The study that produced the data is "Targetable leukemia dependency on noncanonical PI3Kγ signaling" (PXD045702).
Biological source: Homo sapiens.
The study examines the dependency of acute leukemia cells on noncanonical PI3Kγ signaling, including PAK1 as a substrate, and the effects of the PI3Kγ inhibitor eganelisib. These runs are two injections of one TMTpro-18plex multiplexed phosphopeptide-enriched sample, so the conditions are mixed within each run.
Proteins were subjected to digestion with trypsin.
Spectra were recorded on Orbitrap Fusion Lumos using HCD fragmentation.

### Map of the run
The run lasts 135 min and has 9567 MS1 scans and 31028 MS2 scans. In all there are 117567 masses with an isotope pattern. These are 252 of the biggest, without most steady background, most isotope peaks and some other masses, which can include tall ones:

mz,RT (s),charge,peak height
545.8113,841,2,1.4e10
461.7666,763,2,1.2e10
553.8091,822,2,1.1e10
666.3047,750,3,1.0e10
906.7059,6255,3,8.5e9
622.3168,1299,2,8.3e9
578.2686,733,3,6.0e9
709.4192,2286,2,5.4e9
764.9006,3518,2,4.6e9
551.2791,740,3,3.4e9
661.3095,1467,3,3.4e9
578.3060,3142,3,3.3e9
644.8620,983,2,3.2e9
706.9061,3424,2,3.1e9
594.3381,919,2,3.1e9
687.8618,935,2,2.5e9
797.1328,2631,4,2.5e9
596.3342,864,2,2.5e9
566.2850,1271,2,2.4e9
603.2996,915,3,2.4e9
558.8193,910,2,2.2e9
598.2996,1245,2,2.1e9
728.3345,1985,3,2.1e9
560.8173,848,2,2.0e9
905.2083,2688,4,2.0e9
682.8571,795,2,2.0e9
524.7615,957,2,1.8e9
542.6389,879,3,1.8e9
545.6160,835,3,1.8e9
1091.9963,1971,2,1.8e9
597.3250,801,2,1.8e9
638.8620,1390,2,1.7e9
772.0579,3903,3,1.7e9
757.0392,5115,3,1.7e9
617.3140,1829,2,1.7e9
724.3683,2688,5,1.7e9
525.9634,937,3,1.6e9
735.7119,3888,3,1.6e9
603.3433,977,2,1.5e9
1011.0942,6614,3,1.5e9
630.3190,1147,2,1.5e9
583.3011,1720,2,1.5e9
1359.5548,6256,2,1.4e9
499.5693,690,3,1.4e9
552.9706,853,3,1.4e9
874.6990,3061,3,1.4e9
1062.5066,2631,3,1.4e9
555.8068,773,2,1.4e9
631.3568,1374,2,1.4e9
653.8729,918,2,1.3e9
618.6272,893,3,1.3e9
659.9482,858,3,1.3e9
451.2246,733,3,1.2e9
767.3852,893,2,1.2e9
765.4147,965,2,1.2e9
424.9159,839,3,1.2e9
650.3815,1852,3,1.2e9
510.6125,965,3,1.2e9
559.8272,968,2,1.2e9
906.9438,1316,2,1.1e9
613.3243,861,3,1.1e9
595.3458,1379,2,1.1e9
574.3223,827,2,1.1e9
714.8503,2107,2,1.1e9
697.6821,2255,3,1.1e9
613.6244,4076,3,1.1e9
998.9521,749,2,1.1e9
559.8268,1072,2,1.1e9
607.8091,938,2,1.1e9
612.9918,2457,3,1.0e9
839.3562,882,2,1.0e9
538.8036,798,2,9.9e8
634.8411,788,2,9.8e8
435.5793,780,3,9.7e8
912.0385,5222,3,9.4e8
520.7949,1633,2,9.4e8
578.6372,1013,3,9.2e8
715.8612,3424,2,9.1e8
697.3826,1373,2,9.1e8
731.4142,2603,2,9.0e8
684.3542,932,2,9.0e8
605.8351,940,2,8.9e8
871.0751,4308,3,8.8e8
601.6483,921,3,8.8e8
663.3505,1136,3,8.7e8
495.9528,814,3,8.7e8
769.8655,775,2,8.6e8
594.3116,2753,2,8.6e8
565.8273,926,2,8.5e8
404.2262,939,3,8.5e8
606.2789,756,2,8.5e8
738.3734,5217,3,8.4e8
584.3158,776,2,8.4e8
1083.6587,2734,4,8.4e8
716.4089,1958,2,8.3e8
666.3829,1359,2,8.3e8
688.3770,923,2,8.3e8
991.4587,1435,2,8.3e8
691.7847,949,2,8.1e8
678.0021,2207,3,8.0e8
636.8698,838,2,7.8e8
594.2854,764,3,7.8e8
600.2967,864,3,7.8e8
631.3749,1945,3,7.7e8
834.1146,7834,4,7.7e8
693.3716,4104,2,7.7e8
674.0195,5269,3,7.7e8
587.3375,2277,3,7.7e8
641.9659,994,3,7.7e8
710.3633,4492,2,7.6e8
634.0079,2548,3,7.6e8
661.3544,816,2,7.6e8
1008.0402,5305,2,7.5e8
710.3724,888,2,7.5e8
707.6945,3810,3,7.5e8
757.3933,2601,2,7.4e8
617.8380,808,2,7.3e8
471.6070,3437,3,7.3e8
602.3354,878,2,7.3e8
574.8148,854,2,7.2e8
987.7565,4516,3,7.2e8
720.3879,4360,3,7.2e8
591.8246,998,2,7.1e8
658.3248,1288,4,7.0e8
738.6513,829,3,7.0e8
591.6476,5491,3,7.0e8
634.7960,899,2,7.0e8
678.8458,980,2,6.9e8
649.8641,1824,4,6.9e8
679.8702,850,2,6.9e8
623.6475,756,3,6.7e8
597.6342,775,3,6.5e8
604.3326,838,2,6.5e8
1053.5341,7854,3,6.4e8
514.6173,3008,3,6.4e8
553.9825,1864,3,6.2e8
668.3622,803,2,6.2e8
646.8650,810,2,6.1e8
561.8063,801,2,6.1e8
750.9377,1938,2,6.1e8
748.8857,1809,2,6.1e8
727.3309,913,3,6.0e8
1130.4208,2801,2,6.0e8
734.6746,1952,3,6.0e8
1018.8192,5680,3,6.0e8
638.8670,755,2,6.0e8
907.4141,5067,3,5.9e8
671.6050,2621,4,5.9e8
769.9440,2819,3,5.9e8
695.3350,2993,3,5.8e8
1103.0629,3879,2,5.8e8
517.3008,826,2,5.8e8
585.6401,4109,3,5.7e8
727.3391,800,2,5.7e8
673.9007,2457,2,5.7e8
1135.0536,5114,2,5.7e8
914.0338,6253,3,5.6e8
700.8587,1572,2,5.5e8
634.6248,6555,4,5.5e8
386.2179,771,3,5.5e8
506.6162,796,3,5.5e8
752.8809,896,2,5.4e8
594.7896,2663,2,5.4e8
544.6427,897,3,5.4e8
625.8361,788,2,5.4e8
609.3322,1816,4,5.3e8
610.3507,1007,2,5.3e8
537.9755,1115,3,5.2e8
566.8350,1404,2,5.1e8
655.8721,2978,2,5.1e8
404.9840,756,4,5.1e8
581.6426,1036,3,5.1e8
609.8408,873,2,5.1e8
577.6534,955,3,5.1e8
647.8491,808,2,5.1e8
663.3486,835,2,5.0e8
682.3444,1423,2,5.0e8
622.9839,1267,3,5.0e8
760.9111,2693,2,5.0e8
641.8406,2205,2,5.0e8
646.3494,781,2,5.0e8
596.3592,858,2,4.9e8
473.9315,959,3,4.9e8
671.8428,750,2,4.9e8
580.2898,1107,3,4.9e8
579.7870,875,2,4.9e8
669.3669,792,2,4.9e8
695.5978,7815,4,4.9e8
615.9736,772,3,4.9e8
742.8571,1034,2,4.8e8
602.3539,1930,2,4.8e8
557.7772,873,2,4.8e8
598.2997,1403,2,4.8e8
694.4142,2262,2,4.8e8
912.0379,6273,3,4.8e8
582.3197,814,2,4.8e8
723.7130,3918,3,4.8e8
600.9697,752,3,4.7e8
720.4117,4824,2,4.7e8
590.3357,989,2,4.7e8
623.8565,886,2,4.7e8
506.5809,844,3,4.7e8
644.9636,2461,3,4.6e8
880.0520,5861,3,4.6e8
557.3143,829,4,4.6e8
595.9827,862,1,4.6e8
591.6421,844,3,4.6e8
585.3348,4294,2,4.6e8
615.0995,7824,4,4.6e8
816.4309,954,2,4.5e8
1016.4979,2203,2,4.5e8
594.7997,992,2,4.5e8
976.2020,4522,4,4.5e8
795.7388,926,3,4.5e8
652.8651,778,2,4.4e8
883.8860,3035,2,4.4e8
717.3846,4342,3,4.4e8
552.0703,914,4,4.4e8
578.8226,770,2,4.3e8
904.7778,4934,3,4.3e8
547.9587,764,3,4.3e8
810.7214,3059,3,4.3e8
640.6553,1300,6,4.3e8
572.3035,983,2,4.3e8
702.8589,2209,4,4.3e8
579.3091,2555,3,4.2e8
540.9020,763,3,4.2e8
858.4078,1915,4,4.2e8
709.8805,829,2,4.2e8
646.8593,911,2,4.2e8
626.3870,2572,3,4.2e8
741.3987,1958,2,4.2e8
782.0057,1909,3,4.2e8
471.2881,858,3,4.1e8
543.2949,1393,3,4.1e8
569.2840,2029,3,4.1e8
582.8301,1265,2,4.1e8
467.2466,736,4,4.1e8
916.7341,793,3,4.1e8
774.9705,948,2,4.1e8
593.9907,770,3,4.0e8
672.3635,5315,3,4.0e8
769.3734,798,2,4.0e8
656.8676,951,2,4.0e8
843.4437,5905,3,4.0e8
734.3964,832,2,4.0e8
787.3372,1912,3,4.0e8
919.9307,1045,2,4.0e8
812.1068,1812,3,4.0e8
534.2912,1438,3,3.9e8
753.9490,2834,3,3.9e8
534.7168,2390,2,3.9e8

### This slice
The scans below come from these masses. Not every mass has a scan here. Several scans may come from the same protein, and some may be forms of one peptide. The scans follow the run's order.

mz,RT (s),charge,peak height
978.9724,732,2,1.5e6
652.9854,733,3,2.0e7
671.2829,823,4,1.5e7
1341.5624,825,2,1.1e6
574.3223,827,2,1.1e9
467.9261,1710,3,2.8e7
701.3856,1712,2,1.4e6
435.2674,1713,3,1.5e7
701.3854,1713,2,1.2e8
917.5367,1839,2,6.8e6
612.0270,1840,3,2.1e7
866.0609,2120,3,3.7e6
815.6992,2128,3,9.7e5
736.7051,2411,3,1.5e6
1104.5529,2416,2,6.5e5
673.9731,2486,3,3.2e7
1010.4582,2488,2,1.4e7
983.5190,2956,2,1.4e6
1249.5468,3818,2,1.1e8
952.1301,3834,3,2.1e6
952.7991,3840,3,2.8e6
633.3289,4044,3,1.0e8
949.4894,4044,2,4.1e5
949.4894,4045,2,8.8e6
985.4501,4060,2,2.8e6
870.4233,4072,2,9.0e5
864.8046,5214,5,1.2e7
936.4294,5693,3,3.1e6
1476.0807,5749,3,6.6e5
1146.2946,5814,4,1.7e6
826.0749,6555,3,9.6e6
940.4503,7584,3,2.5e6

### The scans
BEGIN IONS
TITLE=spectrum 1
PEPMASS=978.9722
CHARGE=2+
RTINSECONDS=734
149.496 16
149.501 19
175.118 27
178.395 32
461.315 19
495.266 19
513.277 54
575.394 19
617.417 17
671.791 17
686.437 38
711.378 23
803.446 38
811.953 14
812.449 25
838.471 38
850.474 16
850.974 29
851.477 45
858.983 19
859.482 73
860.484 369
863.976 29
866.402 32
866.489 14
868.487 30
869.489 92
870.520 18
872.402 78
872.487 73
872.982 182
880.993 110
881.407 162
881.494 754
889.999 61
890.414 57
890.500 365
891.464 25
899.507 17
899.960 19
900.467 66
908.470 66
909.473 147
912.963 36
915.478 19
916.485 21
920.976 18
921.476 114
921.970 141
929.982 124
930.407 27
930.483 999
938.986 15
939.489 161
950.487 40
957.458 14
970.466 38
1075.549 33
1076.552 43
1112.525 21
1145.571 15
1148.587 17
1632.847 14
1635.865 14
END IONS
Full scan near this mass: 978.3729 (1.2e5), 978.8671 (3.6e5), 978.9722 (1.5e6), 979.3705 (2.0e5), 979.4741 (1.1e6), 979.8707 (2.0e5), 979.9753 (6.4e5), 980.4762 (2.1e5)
Assignment: (+304.21)-RRS(+79.97)PS(+79.97)PTPTPGPSR
Chance of being right: 85%
Could also be: something unlisted, probability 15%
Source protein: Histone H3-like centromeric protein A (CENPA, P49450)
Peaks accounted for:
* 909.473 = y9
* 929.982 = parent-H3PO4^2
* 513.277 = y5
* 1076.552 = y11-H3PO4+i
* 950.487 = b5-H3PO4
* 686.437 = b3-H3PO4
* 970.466 = parent-NH3^2
* 1075.549 = y11-H3PO4
* 175.118 = y1
* 891.464 = y9-H2O
* 711.378 = y7
* 495.266 = y5-H2O
* 461.315 = b1
* 617.417 = b2
* 1148.587 = b7-H3PO4

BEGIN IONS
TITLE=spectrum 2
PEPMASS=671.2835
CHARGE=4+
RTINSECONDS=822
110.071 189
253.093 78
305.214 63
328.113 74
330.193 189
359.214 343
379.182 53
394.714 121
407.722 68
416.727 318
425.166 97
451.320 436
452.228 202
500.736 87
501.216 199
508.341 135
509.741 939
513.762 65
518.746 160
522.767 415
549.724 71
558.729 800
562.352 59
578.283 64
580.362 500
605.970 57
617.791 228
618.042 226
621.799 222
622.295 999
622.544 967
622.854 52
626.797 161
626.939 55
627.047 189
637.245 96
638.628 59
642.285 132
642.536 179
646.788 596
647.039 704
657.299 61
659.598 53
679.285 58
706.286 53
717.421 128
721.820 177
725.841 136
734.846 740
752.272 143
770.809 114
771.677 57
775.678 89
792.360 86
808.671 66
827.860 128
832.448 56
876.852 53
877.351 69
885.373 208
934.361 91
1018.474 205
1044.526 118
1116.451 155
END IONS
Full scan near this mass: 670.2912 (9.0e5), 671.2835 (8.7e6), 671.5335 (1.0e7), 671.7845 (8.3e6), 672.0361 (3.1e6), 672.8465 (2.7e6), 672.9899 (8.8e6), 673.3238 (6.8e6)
Assignment: (+304.21)-RES(+79.97)EDDPES(+79.97)EPDDHEK(+304.21)
Chance of being right: 99%
Could also be: none
Source protein: Intron Large complex component GCFC2 (GCFC2, P16383)
Peaks accounted for:
* 509.741 = b6-H3PO4^2
* 558.729 = b6^2
* 734.846 = y10-H3PO4^2
* 647.039 = parent-H3PO4^4+i
* 646.788 = parent-H3PO4^4
* 580.362 = y2
* 451.320 = y1
* 522.767 = y6^2
* 359.214 = y3^2
* 416.727 = y4^2
* 621.799 = y8-H3PO4^2
* 1018.474 = b6-H3PO4
* 452.228 = b5-H3PO4^2
* 501.216 = b5^2
* 110.071 = H immonium
* 330.193 = b3-H3PO4^2
* 1116.451 = b6
* 717.421 = y3
* 394.714 = b4-H3PO4^2
* 1044.526 = y6
* 770.809 = b10-H3PO4^2
* 934.361 = b13-H3PO4^2
* 792.360 = y11-H3PO4^2
* 253.093 = int(DH)
* 328.113 = int(DDP)
* 549.724 = b6-H2O^2
* 877.351 = b12-H3PO4^2+i
* 407.722 = y4-H2O^2
* 513.762 = y6-H2O^2
* 578.283 = y7-H2O^2
* 305.214 = tag ion
* 562.352 = y2-H2O
* 832.448 = y4
* 706.286 = b9-H3PO4^2
* 379.182 = b3^2
* 876.852 = b12-H3PO4^2

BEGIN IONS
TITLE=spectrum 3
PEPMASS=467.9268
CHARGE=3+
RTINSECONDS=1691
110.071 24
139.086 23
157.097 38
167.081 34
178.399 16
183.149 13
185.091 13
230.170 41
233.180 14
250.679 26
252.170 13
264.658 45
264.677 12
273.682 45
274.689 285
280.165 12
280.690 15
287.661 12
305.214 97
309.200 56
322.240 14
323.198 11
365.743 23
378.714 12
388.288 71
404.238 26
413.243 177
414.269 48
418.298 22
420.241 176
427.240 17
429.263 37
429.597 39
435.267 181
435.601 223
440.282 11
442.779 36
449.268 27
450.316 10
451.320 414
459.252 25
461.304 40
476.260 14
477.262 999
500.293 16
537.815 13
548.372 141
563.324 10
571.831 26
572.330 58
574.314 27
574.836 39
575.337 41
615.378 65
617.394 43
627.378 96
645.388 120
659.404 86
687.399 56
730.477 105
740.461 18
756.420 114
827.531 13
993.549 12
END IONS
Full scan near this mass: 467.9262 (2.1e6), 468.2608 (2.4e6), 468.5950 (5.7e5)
Assignment: (+304.21)-DGPIS(+79.97)PK(+304.21)
Chance of being right: 99%
Could also be: none
Source protein: PH-interacting protein (PHIP, Q8WWQ0)
Peaks accounted for:
* 477.262 = b2
* 451.320 = y1
* 274.689 = y2^2
* 435.601 = parent-H3PO4^3+i
* 435.267 = parent-H3PO4^3
* 420.241 = b1
* 548.372 = y2
* 756.420 = b5-H3PO4
* 730.477 = y4-H3PO4
* 305.214 = tag ion
* 659.404 = a4
* 687.399 = b4
* 309.200 = y3-H3PO4^2
* 414.269 = y5-H3PO4^2
* 617.394 = y3-H3PO4
* 442.779 = y6-H3PO4^2
* 574.314 = b3
* 449.268 = a2
* 459.252 = b2-H2O
* 365.743 = y4-H3PO4^2
* 827.531 = y5-H3PO4

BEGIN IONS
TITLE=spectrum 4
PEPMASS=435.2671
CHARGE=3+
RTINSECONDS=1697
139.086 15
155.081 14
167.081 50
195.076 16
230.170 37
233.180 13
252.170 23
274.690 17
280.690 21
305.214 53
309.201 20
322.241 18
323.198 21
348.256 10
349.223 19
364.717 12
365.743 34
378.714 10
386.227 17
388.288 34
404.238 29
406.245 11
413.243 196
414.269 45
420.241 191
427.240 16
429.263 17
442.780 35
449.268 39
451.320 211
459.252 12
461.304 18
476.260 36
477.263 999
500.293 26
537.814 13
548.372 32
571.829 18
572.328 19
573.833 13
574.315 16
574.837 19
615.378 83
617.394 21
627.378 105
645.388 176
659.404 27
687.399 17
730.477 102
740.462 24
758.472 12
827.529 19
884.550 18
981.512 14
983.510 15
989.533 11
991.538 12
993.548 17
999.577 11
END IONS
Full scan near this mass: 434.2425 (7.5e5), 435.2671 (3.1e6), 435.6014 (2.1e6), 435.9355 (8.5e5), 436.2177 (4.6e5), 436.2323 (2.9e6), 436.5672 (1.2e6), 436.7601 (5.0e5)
Relative to scan 3, the neutral mass is about 97.98 Da lighter. Recurring here: scan 3's b1, b2, b3, b4, y1, y2 and y2^2.
Assignment: (+304.21)-DGPIS(-18.01)PK(+304.21)
Chance of being right: 90%
Could also be: none
Source protein: PH-interacting protein (PHIP, Q8WWQ0)
Peaks accounted for:
* 477.263 = b2
* 451.320 = y1
* 420.241 = b1
* 730.477 = y4
* 305.214 = tag ion
* 167.081 = int(S(-18.01)P)
* 414.269 = y5^2
* 449.268 = a2
* 442.780 = y6^2
* 365.743 = y4^2
* 548.372 = y2
* 659.404 = a4
* 617.394 = y3
* 309.201 = y3^2
* 827.529 = y5
* 884.550 = y6
* 429.263 = parent-H2O^3
* 687.399 = b4
* 274.690 = y2^2
* 574.315 = b3
* 139.086 = int(S(-18.01)P-CO)
* 155.081 = int(GP)
* 459.252 = b2-H2O

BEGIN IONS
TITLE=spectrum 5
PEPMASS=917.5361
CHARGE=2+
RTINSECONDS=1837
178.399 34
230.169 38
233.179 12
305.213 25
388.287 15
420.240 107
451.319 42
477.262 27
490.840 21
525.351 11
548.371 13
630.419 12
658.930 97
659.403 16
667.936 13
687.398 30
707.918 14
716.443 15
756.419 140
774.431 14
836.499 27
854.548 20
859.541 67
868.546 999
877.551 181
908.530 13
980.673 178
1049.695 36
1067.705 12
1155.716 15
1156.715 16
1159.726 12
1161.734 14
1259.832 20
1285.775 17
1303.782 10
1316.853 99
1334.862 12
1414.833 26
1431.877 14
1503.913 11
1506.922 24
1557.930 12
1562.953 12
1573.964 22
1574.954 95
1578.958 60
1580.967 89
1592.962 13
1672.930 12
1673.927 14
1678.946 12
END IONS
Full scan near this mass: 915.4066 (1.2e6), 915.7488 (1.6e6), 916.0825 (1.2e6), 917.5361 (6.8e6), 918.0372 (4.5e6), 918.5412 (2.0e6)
Compared with scan 3, this peptide measures about 432.30 Da heavier. Shared peaks include that scan's b1, b2, b4 and y1. Shifted by that mass: scan 3's y2 to 980.673 (y3 here).
Assignment: (+304.21)-DGPIS(+79.97)PK(+304.21)K(+304.21)
Chance of being right: 99%
Could also be: none
Source protein: PH-interacting protein (PHIP, Q8WWQ0)
Peaks accounted for:
* 868.546 = parent-H3PO4^2
* 980.673 = y3
* 756.419 = b5-H3PO4
* 420.240 = b1
* 1316.853 = y7-H3PO4
* 658.930 = y7-H3PO4^2
* 451.319 = y1
* 1049.695 = y4-H3PO4
* 687.398 = b4
* 477.262 = b2
* 1414.833 = y7
* 305.213 = tag ion
* 1259.832 = y6-H3PO4
* 1285.775 = b7-H3PO4
* 659.403 = a4
* 707.918 = y7^2
* 908.530 = parent-H2O^2
* 630.419 = y6-H3PO4^2
* 525.351 = y4-H3PO4^2

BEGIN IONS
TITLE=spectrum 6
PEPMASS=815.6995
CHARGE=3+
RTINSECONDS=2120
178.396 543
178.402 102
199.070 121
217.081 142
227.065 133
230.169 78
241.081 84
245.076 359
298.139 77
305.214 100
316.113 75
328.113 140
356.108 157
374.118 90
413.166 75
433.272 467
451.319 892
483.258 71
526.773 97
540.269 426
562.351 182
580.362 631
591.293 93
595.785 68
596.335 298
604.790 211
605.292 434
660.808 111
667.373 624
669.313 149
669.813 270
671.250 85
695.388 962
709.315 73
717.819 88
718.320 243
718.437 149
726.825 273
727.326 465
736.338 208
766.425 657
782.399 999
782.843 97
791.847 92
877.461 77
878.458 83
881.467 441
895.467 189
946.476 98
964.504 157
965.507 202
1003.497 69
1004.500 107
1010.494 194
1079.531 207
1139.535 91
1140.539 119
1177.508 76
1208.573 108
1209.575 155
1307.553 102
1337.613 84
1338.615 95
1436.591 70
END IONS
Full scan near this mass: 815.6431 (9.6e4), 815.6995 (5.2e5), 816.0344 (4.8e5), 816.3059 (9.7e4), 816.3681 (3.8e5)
Assignment: (+304.21)-QYADVT(+79.97)DEEDEADEK(+304.21)
Chance of being right: 99%
Could also be: none
Source protein: Coiled-coil domain-containing protein 43 (CCDC43, Q96MW1)
Peaks accounted for:
* 782.399 = b4
* 695.388 = y3
* 451.319 = y1
* 766.425 = y4
* 580.362 = y2
* 667.373 = b3
* 433.272 = b1
* 881.467 = b5
* 245.076 = int(DE)
* 596.335 = b2
* 1079.531 = b7-H3PO4
* 1010.494 = y6
* 895.467 = y5
* 562.351 = y2-H2O
* 964.504 = b6-H3PO4
* 356.108 = int(DEE-H2O)
* 1209.575 = b8-H3PO4+i
* 217.081 = int(DE-CO)
* 227.065 = int(DE-H2O)
* 1140.539 = y7+i
* 1208.573 = b8-H3PO4
* 305.214 = tag ion
* 1338.615 = b9-H3PO4+i
* 1139.535 = y7
* 374.118 = int(DEE)
* 1337.613 = b9-H3PO4
* 878.458 = y5-H2O+i
* 877.461 = y5-H2O
* 1177.508 = b7
* 316.113 = int(DEA)

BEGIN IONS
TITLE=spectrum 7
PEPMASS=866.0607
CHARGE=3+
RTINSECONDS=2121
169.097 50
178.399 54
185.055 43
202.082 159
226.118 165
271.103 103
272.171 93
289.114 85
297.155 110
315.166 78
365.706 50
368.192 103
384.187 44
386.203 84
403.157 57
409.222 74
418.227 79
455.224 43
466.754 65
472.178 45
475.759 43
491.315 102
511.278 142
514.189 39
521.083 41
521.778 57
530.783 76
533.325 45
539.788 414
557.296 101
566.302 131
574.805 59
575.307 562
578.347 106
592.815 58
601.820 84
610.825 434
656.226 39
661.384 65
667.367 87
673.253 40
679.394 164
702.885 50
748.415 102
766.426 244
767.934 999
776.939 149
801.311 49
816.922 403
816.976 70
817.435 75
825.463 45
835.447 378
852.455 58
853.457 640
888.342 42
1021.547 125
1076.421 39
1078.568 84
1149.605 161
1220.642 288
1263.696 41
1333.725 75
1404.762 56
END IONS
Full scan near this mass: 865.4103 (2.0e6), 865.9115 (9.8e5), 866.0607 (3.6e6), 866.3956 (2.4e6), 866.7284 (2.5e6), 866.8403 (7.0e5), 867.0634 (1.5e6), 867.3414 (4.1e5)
Assignment: (+304.21)-SVSTSSPAGAAIASTSGASNNSSS(+79.97)N
Chance of being right: 80%
Could also be: (+304.21)-SVSTSSPAGAAIASTSGASNNSS(+79.97)SN, probability 10%; something unlisted, probability 10%
The doubt is over which residue is modified.
Source protein: Serine/threonine-protein kinase tousled-like 2 (TLK2, Q86UE8)
Peaks accounted for under the best match:
* 853.457 = b6
* 835.447 = b6-H2O
* 1220.642 = b11
* 766.426 = b5
* 226.118 = int(PAG)
* 679.394 = b4
* 1149.605 = b10
* 202.082 = y2-H3PO4
* 1021.547 = b8
* 297.155 = int(PAGA)
* 578.347 = b3
* 368.192 = int(PAGAA)
* 491.315 = b2
* 748.415 = b5-H2O
* 289.114 = y3-H3PO4
* 1078.568 = b9
* 1333.725 = b12
* 661.384 = b4-H2O
* 403.157 = int(SNNS)
* 1404.762 = b13
* 825.463 = a6

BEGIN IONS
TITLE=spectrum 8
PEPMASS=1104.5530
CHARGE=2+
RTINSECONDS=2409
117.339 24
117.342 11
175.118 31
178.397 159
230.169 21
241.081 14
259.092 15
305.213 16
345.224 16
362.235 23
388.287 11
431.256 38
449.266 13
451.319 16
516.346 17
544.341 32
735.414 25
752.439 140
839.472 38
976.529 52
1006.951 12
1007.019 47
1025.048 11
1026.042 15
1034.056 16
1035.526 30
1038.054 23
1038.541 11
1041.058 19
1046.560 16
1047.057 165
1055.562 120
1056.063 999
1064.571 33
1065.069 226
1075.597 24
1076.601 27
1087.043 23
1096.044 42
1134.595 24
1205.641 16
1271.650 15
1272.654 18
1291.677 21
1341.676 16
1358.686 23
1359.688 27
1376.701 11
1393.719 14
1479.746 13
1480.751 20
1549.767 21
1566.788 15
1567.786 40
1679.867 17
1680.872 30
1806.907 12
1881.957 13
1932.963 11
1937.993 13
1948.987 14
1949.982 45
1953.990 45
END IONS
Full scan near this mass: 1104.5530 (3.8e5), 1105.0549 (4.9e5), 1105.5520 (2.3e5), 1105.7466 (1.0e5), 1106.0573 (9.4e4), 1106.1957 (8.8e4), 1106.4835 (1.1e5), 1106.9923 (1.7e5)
Assignment: (+304.21)-GS(+79.97)ISSTSEVHSPPNVGLR
Chance of being right: 95%
Could also be: none
Source protein: PH-interacting protein (PHIP, Q8WWQ0)
Peaks accounted for:
* 752.439 = y7
* 1055.562 = parent-H3PO4^2
* 976.529 = y9
* 1096.044 = parent-NH3^2
* 431.256 = b2-H3PO4
* 839.472 = y8
* 544.341 = b3-H3PO4
* 175.118 = y1
* 1035.526 = b8-H3PO4
* 1680.872 = y16+i
* 1359.688 = b11-H3PO4+i
* 1076.601 = y10+i
* 735.414 = y7-NH3
* 1075.597 = y10
* 1134.595 = b9-H3PO4
* 1358.686 = b11-H3PO4
* 362.235 = b1
* 1291.677 = y12
* 1549.767 = y15-NH3
* 1480.751 = y14+i
* 1272.654 = b10-H3PO4+i
* 1679.867 = y16
* 305.213 = tag ion
* 345.224 = y3
* 1566.788 = y15
* 1271.650 = b10-H3PO4
* 1479.746 = y14

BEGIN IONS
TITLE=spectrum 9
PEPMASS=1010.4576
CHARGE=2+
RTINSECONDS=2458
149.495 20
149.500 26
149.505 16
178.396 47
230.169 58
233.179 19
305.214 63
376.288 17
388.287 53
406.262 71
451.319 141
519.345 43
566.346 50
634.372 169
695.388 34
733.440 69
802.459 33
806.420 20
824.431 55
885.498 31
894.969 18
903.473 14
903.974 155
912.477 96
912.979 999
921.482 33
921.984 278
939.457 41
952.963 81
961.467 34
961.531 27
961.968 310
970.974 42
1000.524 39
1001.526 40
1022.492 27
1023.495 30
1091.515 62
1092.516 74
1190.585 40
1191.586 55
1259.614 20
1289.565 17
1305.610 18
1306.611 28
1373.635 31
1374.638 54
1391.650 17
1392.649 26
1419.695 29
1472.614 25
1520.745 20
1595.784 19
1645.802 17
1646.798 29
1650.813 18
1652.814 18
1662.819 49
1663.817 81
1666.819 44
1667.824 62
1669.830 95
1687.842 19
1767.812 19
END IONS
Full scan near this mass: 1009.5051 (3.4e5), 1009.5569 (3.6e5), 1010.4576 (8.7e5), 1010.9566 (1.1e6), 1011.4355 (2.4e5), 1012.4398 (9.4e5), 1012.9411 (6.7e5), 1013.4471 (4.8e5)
Assignment: (+304.21)-TLDVS(+79.97)T(+79.97)DEEDK(+304.21)
Chance of being right: 99%
Could also be: none
Source protein: Intron Large complex component GCFC2 (GCFC2, P16383)
Peaks accounted for:
* 634.372 = b3
* 451.319 = y1
* 406.262 = b1
* 733.440 = b4
* 305.214 = tag ion
* 824.431 = y4
* 566.346 = y2
* 519.345 = b2
* 939.457 = y5
* 695.388 = y3
* 961.467 = parent-H3PO4^2
* 802.459 = b5-H3PO4
* 1023.495 = y6-H3PO4+i
* 1022.492 = y6-H3PO4
* 806.420 = y4-H2O

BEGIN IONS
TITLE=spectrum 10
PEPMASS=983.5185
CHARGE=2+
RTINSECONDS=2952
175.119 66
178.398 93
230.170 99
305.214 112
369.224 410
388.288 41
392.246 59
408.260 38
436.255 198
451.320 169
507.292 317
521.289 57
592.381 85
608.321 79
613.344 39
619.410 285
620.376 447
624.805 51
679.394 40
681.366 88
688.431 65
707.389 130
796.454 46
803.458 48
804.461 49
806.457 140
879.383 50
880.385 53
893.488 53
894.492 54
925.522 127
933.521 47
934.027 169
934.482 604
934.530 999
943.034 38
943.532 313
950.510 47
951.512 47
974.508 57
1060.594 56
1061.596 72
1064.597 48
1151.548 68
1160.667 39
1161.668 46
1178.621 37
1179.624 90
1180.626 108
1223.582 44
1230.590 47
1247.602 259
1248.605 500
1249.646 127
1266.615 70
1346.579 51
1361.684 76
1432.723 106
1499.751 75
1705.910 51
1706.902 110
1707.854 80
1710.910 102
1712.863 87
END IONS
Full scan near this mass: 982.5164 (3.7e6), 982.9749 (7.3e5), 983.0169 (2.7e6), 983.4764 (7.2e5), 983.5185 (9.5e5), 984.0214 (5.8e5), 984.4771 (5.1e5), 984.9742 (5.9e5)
Assignment: (+304.21)-SESVVSGLDS(+79.97)PAK(+304.21) with an M+2 precursor
Chance of being right: 99%
Could also be: none
Source protein: Citron Rho-interacting kinase (CIT, O14578)
Peaks accounted for:
* 934.530 = parent-H3PO4^2+2i
* 619.410 = y3
* 934.027 = parent-H3PO4^2+i
* 451.320 = y1
* 806.457 = b5
* 707.389 = b4
* 305.214 = tag ion
* 1180.626 = b9+2i
* 1179.624 = b9+i
* 608.321 = b3
* 1061.596 = y8-H3PO4+i
* 688.431 = y4-H3PO4
* 392.246 = b1
* 521.289 = b2
* 1060.594 = y8-H3PO4
* 894.492 = b6+i
* 893.488 = b6
* 804.461 = y5-H3PO4+i
* 803.458 = y5-H3PO4
* 951.512 = b7+i
* 933.521 = parent-H3PO4^2
* 950.510 = b7
* 679.394 = a4
* 1178.621 = b9

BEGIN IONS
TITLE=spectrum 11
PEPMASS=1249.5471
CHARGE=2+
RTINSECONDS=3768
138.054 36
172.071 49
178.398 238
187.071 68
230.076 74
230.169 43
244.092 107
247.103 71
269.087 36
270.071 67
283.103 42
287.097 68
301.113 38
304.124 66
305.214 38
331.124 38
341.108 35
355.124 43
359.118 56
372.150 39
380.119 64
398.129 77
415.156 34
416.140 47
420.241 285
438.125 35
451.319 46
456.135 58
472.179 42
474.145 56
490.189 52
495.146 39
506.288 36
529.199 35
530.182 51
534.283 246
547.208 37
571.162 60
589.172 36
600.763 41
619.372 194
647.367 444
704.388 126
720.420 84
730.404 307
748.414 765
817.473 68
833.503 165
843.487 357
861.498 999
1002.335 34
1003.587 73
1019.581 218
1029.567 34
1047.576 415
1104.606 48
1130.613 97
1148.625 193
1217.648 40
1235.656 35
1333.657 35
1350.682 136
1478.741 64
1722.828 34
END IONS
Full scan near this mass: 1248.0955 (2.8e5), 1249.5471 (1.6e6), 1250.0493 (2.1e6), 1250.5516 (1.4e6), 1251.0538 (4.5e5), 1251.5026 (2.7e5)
Assignment: (+304.21)-DNLTLWTSDQQDDDGGEGNN
Chance of being right: 99%
Could also be: none
Source protein: 14-3-3 protein gamma (YWHAG, P61981)
Peaks accounted for:
* 861.498 = b5
* 748.414 = b4
* 647.367 = b3
* 1047.576 = b6
* 843.487 = b5-H2O
* 730.404 = b4-H2O
* 420.241 = b1
* 534.283 = b2
* 1019.581 = a6
* 619.372 = a3
* 1148.625 = b7
* 833.503 = a5
* 1350.682 = b9
* 244.092 = int(DQ)
* 1130.613 = b7-H2O
* 720.420 = a4
* 230.076 = y2-NH3
* 247.103 = y2
* 287.097 = y3-NH3
* 187.071 = int(GE)
* 304.124 = y3
* 1478.741 = b10
* 474.145 = int(QDDD)
* 359.118 = int(QDD)
* 490.189 = y5
* 530.182 = y6-NH3
* 172.071 = int(GN)
* 416.140 = y4-NH3
* 472.179 = y5-H2O
* 283.103 = int(EGN-H2O)
* 1217.648 = b8-H2O
* 372.150 = int(DQQ)
* 301.113 = int(EGN)
* 305.214 = tag ion
* 331.124 = int(SDQ)
* 547.208 = y6
* 506.288 = a2
* 1235.656 = b8
* 529.199 = y6-H2O
* 1333.657 = b9-NH3
* 1029.567 = b6-H2O
* 1002.335 = y10-H2O
* 415.156 = y4-H2O

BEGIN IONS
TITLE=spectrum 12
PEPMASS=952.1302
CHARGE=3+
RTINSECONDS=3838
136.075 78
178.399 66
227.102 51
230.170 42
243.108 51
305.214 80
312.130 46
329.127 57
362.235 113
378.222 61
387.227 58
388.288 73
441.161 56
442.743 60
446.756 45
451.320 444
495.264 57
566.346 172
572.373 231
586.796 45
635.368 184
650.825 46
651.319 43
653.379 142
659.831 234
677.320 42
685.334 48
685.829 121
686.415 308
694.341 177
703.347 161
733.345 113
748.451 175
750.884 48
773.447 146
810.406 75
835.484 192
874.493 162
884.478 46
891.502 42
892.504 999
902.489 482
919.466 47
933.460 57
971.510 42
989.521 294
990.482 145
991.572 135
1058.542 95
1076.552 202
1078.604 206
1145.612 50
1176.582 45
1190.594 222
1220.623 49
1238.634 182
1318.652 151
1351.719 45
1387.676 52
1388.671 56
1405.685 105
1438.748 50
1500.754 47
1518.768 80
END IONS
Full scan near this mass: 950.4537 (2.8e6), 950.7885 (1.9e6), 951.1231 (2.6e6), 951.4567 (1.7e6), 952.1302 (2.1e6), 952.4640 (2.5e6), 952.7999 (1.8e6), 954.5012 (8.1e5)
Assignment: (+304.21)-GPLNSESSNQSLC(+57.02)SVGSLS(+79.97)DK(+304.21)
Chance of being right: 95%
Could also be: none
Source protein: Serine/threonine-protein kinase tousled-like 2 (TLK2, Q86UE8)
Peaks accounted for:
* 892.504 = y6-H3PO4
* 902.489 = b6
* 451.320 = y1
* 686.415 = b4
* 989.521 = b7
* 572.373 = b3
* 1190.594 = b9
* 1078.604 = y8-H3PO4
* 1076.552 = b8
* 835.484 = y5-H3PO4
* 635.368 = y3-H3PO4
* 1238.634 = y9-H3PO4
* 748.451 = y4-H3PO4
* 566.346 = y2
* 874.493 = a6
* 1318.652 = b10
* 773.447 = b5
* 990.482 = y6
* 991.572 = y7-H3PO4
* 362.235 = b1
* 733.345 = y3
* 1405.685 = b11
* 1058.542 = b8-H2O
* 1518.768 = b12
* 305.214 = tag ion
* 933.460 = y5
* 1388.671 = b11-NH3
* 1387.676 = b11-H2O
* 243.108 = int(NQ)
* 1438.748 = y11-H3PO4
* 1500.754 = b12-H2O
* 919.466 = parent-H3PO4^3
* 884.478 = b6-H2O
* 1351.719 = y10-H3PO4
* 1176.582 = y8
* 446.756 = y6-H3PO4^2
* 971.510 = b7-H2O

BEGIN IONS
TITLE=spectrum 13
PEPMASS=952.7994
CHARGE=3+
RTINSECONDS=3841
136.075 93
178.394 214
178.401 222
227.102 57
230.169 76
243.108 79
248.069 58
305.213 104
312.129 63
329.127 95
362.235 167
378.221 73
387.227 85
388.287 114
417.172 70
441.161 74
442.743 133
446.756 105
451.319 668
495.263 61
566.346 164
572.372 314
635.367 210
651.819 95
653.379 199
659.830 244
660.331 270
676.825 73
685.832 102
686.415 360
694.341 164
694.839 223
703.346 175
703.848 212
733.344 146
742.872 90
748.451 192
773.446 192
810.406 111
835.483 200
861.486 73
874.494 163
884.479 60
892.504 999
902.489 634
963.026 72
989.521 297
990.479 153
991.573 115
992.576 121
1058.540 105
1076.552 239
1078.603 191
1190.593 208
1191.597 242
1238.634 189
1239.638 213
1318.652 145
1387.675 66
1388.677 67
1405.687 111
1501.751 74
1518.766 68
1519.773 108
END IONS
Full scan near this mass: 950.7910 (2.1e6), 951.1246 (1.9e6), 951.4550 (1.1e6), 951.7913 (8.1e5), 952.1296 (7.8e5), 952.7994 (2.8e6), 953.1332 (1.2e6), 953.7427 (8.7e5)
Assignment: (+304.21)-GPLNSESSNQSLC(+57.02)SVGSLS(+79.97)DK(+304.21) with an M+2 precursor
Chance of being right: 95%
Could also be: none
Source protein: Serine/threonine-protein kinase tousled-like 2 (TLK2, Q86UE8)
Peaks accounted for:
* 892.504 = y6-H3PO4
* 451.319 = y1
* 902.489 = b6
* 686.415 = b4
* 572.372 = b3
* 989.521 = b7
* 1191.597 = b9+i
* 1076.552 = b8
* 1239.638 = y9-H3PO4+i
* 635.367 = y3-H3PO4
* 1190.593 = b9
* 835.483 = y5-H3PO4
* 748.451 = y4-H3PO4
* 773.446 = b5
* 1078.603 = y8-H3PO4
* 1238.634 = y9-H3PO4
* 362.235 = b1
* 566.346 = y2
* 874.494 = a6
* 990.479 = y6
* 733.344 = y3
* 1318.652 = b10
* 992.576 = y7-H3PO4+i
* 991.573 = y7-H3PO4
* 1405.687 = b11
* 1519.773 = b12+i
* 446.756 = y6-H3PO4^2
* 1058.540 = b8-H2O
* 305.213 = tag ion
* 243.108 = int(NQ)
* 1501.751 = b12-NH3
* 417.172 = int(SSNQ)
* 1518.766 = b12
* 1388.677 = b11-H2O+i
* 1387.675 = b11-H2O
* 884.479 = b6-H2O
* 248.069 = int(C(+57.02)S)

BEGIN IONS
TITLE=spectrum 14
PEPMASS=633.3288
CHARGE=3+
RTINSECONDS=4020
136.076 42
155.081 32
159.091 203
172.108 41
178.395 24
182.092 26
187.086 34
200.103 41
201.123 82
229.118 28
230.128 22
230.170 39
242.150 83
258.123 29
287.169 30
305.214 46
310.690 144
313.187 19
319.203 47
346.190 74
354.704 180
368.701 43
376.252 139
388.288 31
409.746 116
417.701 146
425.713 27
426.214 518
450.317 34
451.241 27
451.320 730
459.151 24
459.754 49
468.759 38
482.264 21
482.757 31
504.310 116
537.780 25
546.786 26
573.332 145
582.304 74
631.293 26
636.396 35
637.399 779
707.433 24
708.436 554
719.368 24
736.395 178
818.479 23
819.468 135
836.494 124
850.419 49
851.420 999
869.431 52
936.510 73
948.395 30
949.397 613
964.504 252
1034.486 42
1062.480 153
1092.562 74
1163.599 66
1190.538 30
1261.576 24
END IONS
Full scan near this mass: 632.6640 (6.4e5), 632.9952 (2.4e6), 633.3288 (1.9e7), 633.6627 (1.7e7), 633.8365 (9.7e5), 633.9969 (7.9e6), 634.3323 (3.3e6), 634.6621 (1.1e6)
Assignment: (+304.21)-AQS(+79.97)YDIQAWK(+304.21)
Chance of being right: 99%
Could also be: none
Source protein: PH-interacting protein (PHIP, Q8WWQ0)
Peaks accounted for:
* 851.420 = b5-H3PO4
* 637.399 = y2
* 451.320 = y1
* 949.397 = b5
* 708.436 = y3
* 964.504 = b6-H3PO4
* 159.091 = W immonium
* 736.395 = b4-H3PO4
* 1062.480 = b6
* 573.332 = b3-H3PO4
* 310.690 = y2-NH3^2
* 376.252 = b1
* 819.468 = y4-NH3
* 836.494 = y4
* 504.310 = b2
* 242.150 = int(IQ)
* 201.123 = int(DI-CO)
* 1092.562 = b7-H3PO4
* 1163.599 = b8-H3PO4
* 319.203 = y2^2
* 305.214 = tag ion
* 1034.486 = a6
* 136.076 = Y immonium
* 172.108 = int(QA-CO)
* 200.103 = int(QA)
* 1190.538 = b7
* 258.123 = int(AW)
* 229.118 = int(DI)
* 1261.576 = b8
* 818.479 = y4-H2O
* 230.128 = int(AW-CO)
* 313.187 = int(IQA)

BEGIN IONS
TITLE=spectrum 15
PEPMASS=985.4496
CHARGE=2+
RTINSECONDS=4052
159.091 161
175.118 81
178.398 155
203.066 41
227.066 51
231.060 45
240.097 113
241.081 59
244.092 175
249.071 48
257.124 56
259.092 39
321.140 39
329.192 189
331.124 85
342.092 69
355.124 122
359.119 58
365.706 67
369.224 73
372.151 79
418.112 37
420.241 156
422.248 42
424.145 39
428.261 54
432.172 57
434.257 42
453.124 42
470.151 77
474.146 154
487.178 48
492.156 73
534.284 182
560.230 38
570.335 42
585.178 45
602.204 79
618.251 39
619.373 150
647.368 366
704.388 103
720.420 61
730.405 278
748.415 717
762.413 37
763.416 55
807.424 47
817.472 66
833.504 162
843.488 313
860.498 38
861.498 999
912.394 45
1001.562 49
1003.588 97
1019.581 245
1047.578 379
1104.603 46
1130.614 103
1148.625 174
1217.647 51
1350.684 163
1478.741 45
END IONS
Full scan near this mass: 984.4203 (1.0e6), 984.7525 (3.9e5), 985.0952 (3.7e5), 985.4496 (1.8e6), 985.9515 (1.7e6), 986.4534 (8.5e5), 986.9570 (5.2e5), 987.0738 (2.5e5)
Against scan 11, the neutral mass is about 528.19 Da lighter. Recurring here: that scan's b2, b3, b4, b5, b6, b7, b9 and b10.
Assignment: (+304.21)-DNLTLWTSDQQDDD
Chance of being right: 99%
Could also be: none
Source protein: 14-3-3 protein gamma (YWHAG, P61981)
Peaks accounted for:
* 861.498 = b5
* 748.415 = b4
* 1047.578 = b6
* 647.368 = b3
* 843.488 = b5-H2O
* 730.405 = b4-H2O
* 1019.581 = a6
* 534.284 = b2
* 244.092 = int(DQ)
* 1148.625 = b7
* 1350.684 = b9
* 833.504 = a5
* 159.091 = W immonium
* 420.241 = b1
* 474.146 = y4-H2O
* 619.373 = a3
* 1130.614 = b7-H2O
* 331.124 = int(SDQ)
* 372.151 = int(DQQ)
* 602.204 = y5-H2O
* 492.156 = y4
* 720.420 = a4
* 359.119 = int(QDD)
* 432.172 = int(TSDQ)
* 257.124 = int(QQ)
* 1217.647 = b8-H2O
* 487.178 = int(DQQD)
* 249.071 = y2
* 231.060 = y2-H2O
* 1478.741 = b10
* 203.066 = int(SD)

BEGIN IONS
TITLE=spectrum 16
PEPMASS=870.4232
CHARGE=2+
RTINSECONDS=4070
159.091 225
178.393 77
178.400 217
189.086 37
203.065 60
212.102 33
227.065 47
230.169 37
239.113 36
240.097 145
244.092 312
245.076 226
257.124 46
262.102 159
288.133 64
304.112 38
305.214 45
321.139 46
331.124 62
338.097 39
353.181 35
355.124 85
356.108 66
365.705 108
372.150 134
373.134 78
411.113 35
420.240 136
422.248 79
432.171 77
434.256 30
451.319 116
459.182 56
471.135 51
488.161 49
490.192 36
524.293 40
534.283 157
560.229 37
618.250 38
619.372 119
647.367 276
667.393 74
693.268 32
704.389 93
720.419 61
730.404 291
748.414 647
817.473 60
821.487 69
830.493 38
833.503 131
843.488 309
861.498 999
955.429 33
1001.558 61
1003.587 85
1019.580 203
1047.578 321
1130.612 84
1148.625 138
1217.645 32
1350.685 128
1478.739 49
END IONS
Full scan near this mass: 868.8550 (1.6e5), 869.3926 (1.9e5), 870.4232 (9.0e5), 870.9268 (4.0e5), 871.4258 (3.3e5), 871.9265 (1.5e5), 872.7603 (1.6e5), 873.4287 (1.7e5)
Compared with scan 15, this peptide measures about 230.05 Da lighter. The peaks in common include scan 15's b2, b3, b4, b5, b6, b7, b9 and b10. Moved by the same mass: scan 15's y4 to 262.102 (y2 here).
Assignment: (+304.21)-DNLTLWTSDQQD
Chance of being right: 99%
Could also be: none
Source protein: 14-3-3 protein gamma (YWHAG, P61981) (or a close relative)
Peaks accounted for:
* 861.498 = b5
* 748.414 = b4
* 1047.578 = b6
* 244.092 = y2-H2O
* 843.488 = b5-H2O
* 730.404 = b4-H2O
* 647.367 = b3
* 245.076 = y2-NH3
* 159.091 = W immonium
* 1019.580 = a6
* 262.102 = y2
* 534.283 = b2
* 1148.625 = b7
* 420.240 = b1
* 372.150 = y3-H2O
* 833.503 = a5
* 1350.685 = b9
* 619.372 = a3
* 1130.612 = b7-H2O
* 373.134 = y3-NH3
* 432.171 = int(TSDQ)
* 288.133 = int(WT)
* 331.124 = int(SDQ)
* 720.419 = a4
* 203.065 = int(SD)
* 459.182 = int(SDQQ)
* 488.161 = y4-NH3
* 1478.739 = b10
* 257.124 = int(QQ)
* 305.214 = tag ion
* 304.112 = int(TSD)
* 189.086 = int(TS)
* 490.192 = int(WTSD)
* 693.268 = y6
* 1217.645 = b8-H2O

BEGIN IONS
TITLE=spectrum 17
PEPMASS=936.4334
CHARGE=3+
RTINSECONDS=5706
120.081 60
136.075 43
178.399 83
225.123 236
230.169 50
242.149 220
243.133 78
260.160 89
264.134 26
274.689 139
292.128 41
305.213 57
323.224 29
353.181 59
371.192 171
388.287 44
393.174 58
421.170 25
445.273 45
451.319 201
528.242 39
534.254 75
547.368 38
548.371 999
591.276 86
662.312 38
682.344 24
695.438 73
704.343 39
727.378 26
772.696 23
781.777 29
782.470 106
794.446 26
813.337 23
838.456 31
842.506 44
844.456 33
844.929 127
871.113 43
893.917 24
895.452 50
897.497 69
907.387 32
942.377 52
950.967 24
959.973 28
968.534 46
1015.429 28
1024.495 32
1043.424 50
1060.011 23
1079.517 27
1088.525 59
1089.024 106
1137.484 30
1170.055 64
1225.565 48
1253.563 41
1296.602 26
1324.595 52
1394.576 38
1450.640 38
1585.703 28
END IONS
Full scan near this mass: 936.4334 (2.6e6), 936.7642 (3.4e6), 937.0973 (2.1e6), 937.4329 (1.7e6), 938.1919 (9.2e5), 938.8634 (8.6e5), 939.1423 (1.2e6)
Assignment: no peptide assigned

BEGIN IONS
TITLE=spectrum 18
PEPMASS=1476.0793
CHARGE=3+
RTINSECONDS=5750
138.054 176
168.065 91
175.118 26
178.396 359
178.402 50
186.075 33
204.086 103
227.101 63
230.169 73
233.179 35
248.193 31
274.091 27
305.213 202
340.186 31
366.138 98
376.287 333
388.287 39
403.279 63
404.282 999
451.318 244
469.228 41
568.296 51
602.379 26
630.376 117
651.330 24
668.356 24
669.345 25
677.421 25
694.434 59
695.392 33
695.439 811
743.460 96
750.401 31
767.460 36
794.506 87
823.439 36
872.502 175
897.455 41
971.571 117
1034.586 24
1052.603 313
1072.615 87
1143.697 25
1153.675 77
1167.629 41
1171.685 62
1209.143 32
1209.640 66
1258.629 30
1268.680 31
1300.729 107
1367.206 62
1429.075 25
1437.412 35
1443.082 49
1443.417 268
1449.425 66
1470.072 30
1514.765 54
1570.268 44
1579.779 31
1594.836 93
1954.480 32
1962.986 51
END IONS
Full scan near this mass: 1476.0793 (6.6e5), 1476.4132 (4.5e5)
Assignment: not identified

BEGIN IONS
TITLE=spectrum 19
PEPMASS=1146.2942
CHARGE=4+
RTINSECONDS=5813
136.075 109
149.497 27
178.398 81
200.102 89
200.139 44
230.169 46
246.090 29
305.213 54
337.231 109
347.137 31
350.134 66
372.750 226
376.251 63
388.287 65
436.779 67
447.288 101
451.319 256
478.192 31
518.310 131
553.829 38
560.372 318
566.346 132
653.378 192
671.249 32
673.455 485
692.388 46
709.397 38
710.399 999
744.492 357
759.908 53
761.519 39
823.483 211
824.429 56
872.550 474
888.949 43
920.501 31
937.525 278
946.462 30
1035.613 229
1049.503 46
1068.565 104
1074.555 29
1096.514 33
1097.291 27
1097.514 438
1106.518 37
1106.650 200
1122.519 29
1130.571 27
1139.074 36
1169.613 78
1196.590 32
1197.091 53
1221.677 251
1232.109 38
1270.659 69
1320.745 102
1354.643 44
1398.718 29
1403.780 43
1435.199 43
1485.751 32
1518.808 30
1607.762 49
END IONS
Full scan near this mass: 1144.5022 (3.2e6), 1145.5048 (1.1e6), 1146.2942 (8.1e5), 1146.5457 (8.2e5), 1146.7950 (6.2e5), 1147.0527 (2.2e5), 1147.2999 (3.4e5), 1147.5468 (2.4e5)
Assignment: (+304.21)-AALLAQYADVT(+79.97)DEEDEADEK(+304.21)DDSGATTMNIGSDK(+304.21) with an M+1 precursor
Chance of being right: 99%
Could also be: none
Source protein: Coiled-coil domain-containing protein 43 (CCDC43, Q96MW1)
Peaks accounted for:
* 710.399 = y4
* 673.455 = b4
* 872.550 = b6
* 744.492 = b5
* 560.372 = b3
* 937.525 = y6
* 451.319 = y1
* 1221.677 = b9
* 1035.613 = b7
* 823.483 = y5
* 1106.650 = b8
* 653.378 = y3
* 566.346 = y2
* 136.075 = Y immonium
* 1068.565 = y7
* 1320.745 = b10
* 447.288 = b2
* 200.102 = int(AQ)
* 1169.613 = y8
* 1270.659 = y9
* 350.134 = int(YAD)
* 376.251 = b1
* 305.213 = tag ion
* 1197.091 = y17^2+i
* 692.388 = y4-H2O
* 1403.780 = b11-H3PO4
* 1232.109 = y18^2
* 1139.074 = y16^2
* 1485.751 = y12
* 1196.590 = y17^2
* 478.192 = int(QYAD)
* 920.501 = y6-NH3
* 347.137 = int(TMN)
* 1518.808 = b12-H3PO4
* 246.090 = int(MN)
* 1398.718 = y11
* 1074.555 = y15^2
* 1130.571 = y16-NH3^2

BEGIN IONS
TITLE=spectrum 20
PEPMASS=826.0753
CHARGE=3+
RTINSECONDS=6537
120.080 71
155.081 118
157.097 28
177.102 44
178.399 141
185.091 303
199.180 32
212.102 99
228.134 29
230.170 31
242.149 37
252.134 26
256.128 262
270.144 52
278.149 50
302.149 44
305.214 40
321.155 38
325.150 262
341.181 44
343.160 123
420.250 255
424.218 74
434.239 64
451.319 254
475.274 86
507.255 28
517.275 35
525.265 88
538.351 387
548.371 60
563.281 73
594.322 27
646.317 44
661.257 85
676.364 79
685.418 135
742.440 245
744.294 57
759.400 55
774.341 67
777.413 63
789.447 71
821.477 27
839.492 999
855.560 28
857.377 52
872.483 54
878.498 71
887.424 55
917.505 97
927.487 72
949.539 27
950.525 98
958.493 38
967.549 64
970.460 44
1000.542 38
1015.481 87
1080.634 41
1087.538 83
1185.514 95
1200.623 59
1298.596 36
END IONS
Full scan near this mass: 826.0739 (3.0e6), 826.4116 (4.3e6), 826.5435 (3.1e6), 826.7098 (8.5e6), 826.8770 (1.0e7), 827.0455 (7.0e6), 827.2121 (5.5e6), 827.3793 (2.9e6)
Assignment: (+42.01)-AAASVT(+79.97)PPGS(+79.97)LELLQPGFSK(+304.21)
Chance of being right: 95%
Could also be: none
Source protein: TNF receptor-associated factor 2 (TRAF2, Q12933)
Peaks accounted for:
* 839.492 = y5
* 538.351 = y2
* 185.091 = b2
* 325.150 = b4-H2O
* 256.128 = b3
* 420.250 = y5^2
* 451.319 = y1
* 742.440 = y4
* 685.418 = y3
* 343.160 = b4
* 155.081 = int(PG)
* 950.525 = y6-NH3
* 1185.514 = b12-H3PO4
* 525.265 = b6-H3PO4
* 475.274 = y6-H2O^2
* 661.257 = int(PPGS(+79.97)LE)
* 424.218 = b5-H2O
* 927.487 = y14^2
* 120.080 = F immonium
* 878.498 = y14-H3PO4^2
* 967.549 = y6
* 302.149 = int(PGF)
* 1080.634 = y7
* 305.214 = tag ion
* 242.149 = int(LQ)
* 1298.596 = b13-H3PO4
* 228.134 = a3
* 157.097 = a2
* 821.477 = y5-H2O
* 949.539 = y6-H2O
* 252.134 = int(PPG)

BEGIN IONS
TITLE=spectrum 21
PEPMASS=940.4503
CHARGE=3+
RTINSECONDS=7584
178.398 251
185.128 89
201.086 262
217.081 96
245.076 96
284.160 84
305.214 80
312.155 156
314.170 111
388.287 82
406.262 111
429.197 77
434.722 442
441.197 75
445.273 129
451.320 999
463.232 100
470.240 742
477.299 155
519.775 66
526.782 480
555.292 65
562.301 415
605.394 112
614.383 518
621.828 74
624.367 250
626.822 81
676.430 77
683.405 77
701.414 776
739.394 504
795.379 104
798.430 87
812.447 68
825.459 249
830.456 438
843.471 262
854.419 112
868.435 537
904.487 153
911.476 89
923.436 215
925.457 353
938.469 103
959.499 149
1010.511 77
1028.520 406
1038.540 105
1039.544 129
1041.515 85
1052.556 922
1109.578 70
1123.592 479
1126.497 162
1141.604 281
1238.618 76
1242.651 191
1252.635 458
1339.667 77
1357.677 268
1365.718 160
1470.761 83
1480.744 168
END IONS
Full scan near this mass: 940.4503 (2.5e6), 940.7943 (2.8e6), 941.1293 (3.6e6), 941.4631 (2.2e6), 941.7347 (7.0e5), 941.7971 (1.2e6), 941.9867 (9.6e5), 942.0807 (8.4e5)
Assignment: (+304.21)-TAFDDAIAELDTLNEDS(+79.97)YK(+304.21)
Chance of being right: 50%
Could also be: (+304.21)-TAFDDAIAELDT(+79.97)LNEDSYK(+304.21), probability 35%
The doubt is over which residue is modified.
Source protein: 14-3-3 protein gamma (YWHAG, P61981)
Peaks accounted for under the best match:
* 451.320 = y1
* 614.383 = y2
* 739.394 = b4
* 925.457 = b6
* 624.367 = b3
* 477.299 = b2
* 1039.544 = b7+i
* 854.419 = b5
* 406.262 = b1
* 314.170 = int(IAE)
* 1038.540 = b7
* 798.430 = y4-H3PO4
* 1041.515 = y6-H3PO4
* 305.214 = tag ion
* 429.197 = int(AELD)
* 683.405 = y3-H3PO4
* 1238.618 = b9
* 1109.578 = b8

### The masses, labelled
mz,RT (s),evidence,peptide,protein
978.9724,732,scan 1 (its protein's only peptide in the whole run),(+304.21)-RRS(+79.97)PS(+79.97)PTPTPGPSR,CENPA (rests on one peptide)
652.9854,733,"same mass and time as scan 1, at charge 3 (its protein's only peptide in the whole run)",(+304.21)-RRS(+79.97)PS(+79.97)PTPTPGPSR,CENPA (rests on one peptide)
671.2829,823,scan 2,(+304.21)-RES(+79.97)EDDPES(+79.97)EPDDHEK(+304.21),GCFC2
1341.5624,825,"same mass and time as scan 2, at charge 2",(+304.21)-RES(+79.97)EDDPES(+79.97)EPDDHEK(+304.21),GCFC2
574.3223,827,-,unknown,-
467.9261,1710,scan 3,(+304.21)-DGPIS(+79.97)PK(+304.21),PHIP
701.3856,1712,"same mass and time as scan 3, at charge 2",(+304.21)-DGPIS(+79.97)PK(+304.21),PHIP
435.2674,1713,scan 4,(+304.21)-DGPIS(-18.01)PK(+304.21),PHIP
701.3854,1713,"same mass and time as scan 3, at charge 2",(+304.21)-DGPIS(+79.97)PK(+304.21),PHIP
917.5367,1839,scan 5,(+304.21)-DGPIS(+79.97)PK(+304.21)K(+304.21),PHIP
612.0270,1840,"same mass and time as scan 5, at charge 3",(+304.21)-DGPIS(+79.97)PK(+304.21)K(+304.21),PHIP
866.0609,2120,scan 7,(+304.21)-SVSTSSPAGAAIASTSGASNNSSS(+79.97)N (site uncertain),TLK2
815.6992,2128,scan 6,(+304.21)-QYADVT(+79.97)DEEDEADEK(+304.21),CCDC43
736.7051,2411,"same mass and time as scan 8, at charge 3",(+304.21)-GS(+79.97)ISSTSEVHSPPNVGLR,PHIP
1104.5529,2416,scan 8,(+304.21)-GS(+79.97)ISSTSEVHSPPNVGLR,PHIP
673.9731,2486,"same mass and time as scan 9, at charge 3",(+304.21)-TLDVS(+79.97)T(+79.97)DEEDK(+304.21),GCFC2
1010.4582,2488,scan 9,(+304.21)-TLDVS(+79.97)T(+79.97)DEEDK(+304.21),GCFC2
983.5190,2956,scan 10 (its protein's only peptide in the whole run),(+304.21)-SESVVSGLDS(+79.97)PAK(+304.21) with an M+2 precursor,CIT (rests on one peptide)
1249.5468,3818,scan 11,(+304.21)-DNLTLWTSDQQDDDGGEGNN,YWHAG
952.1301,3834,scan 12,(+304.21)-GPLNSESSNQSLC(+57.02)SVGSLS(+79.97)DK(+304.21),TLK2
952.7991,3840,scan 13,(+304.21)-GPLNSESSNQSLC(+57.02)SVGSLS(+79.97)DK(+304.21) with an M+2 precursor,TLK2
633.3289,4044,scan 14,(+304.21)-AQS(+79.97)YDIQAWK(+304.21),PHIP
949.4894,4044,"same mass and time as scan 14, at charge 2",(+304.21)-AQS(+79.97)YDIQAWK(+304.21),PHIP
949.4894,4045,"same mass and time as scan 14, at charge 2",(+304.21)-AQS(+79.97)YDIQAWK(+304.21),PHIP
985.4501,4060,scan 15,(+304.21)-DNLTLWTSDQQDDD,YWHAG
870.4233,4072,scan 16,(+304.21)-DNLTLWTSDQQD,YWHAG (or a close relative)
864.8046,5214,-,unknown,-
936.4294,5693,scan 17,unknown,-
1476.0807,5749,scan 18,unknown,-
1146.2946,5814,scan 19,(+304.21)-AALLAQYADVT(+79.97)DEEDEADEK(+304.21)DDSGATTMNIGSDK(+304.21) with an M+1 precursor,CCDC43
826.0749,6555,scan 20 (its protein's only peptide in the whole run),(+42.01)-AAASVT(+79.97)PPGS(+79.97)LELLQPGFSK(+304.21),TRAF2 (rests on one peptide)
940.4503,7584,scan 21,(+304.21)-TAFDDAIAELDTLNEDS(+79.97)YK(+304.21) (site uncertain),YWHAG

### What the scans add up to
- Scans 2 and 9: 2 peptides of Intron Large complex component GCFC2 (GCFC2, P16383). These scans cover residues 92-102 and 172-187 of its 781 residues.
- Scans 3, 4, 5, 8 and 14: 4 peptides of PH-interacting protein (PHIP, Q8WWQ0). These scans cover residues 673-690, 907-914 and 1313-1322 of its 1821 residues.
- Scans 6 and 19: 2 peptides of Coiled-coil domain-containing protein 43 (CCDC43, Q96MW1). These scans cover residues 129-162 of its 224 residues.
- Scans 7, 12 and 13: 2 peptides of Serine/threonine-protein kinase tousled-like 2 (TLK2, Q86UE8). These scans cover residues 28-48 and 748-772 of its 772 residues.
- Scans 11, 15, 16 and 21: 4 peptides of 14-3-3 protein gamma (YWHAG, P61981). These scans cover residues 199-217 and 228-247 of its 247 residues. 1 of the peptides could also come from a close relative.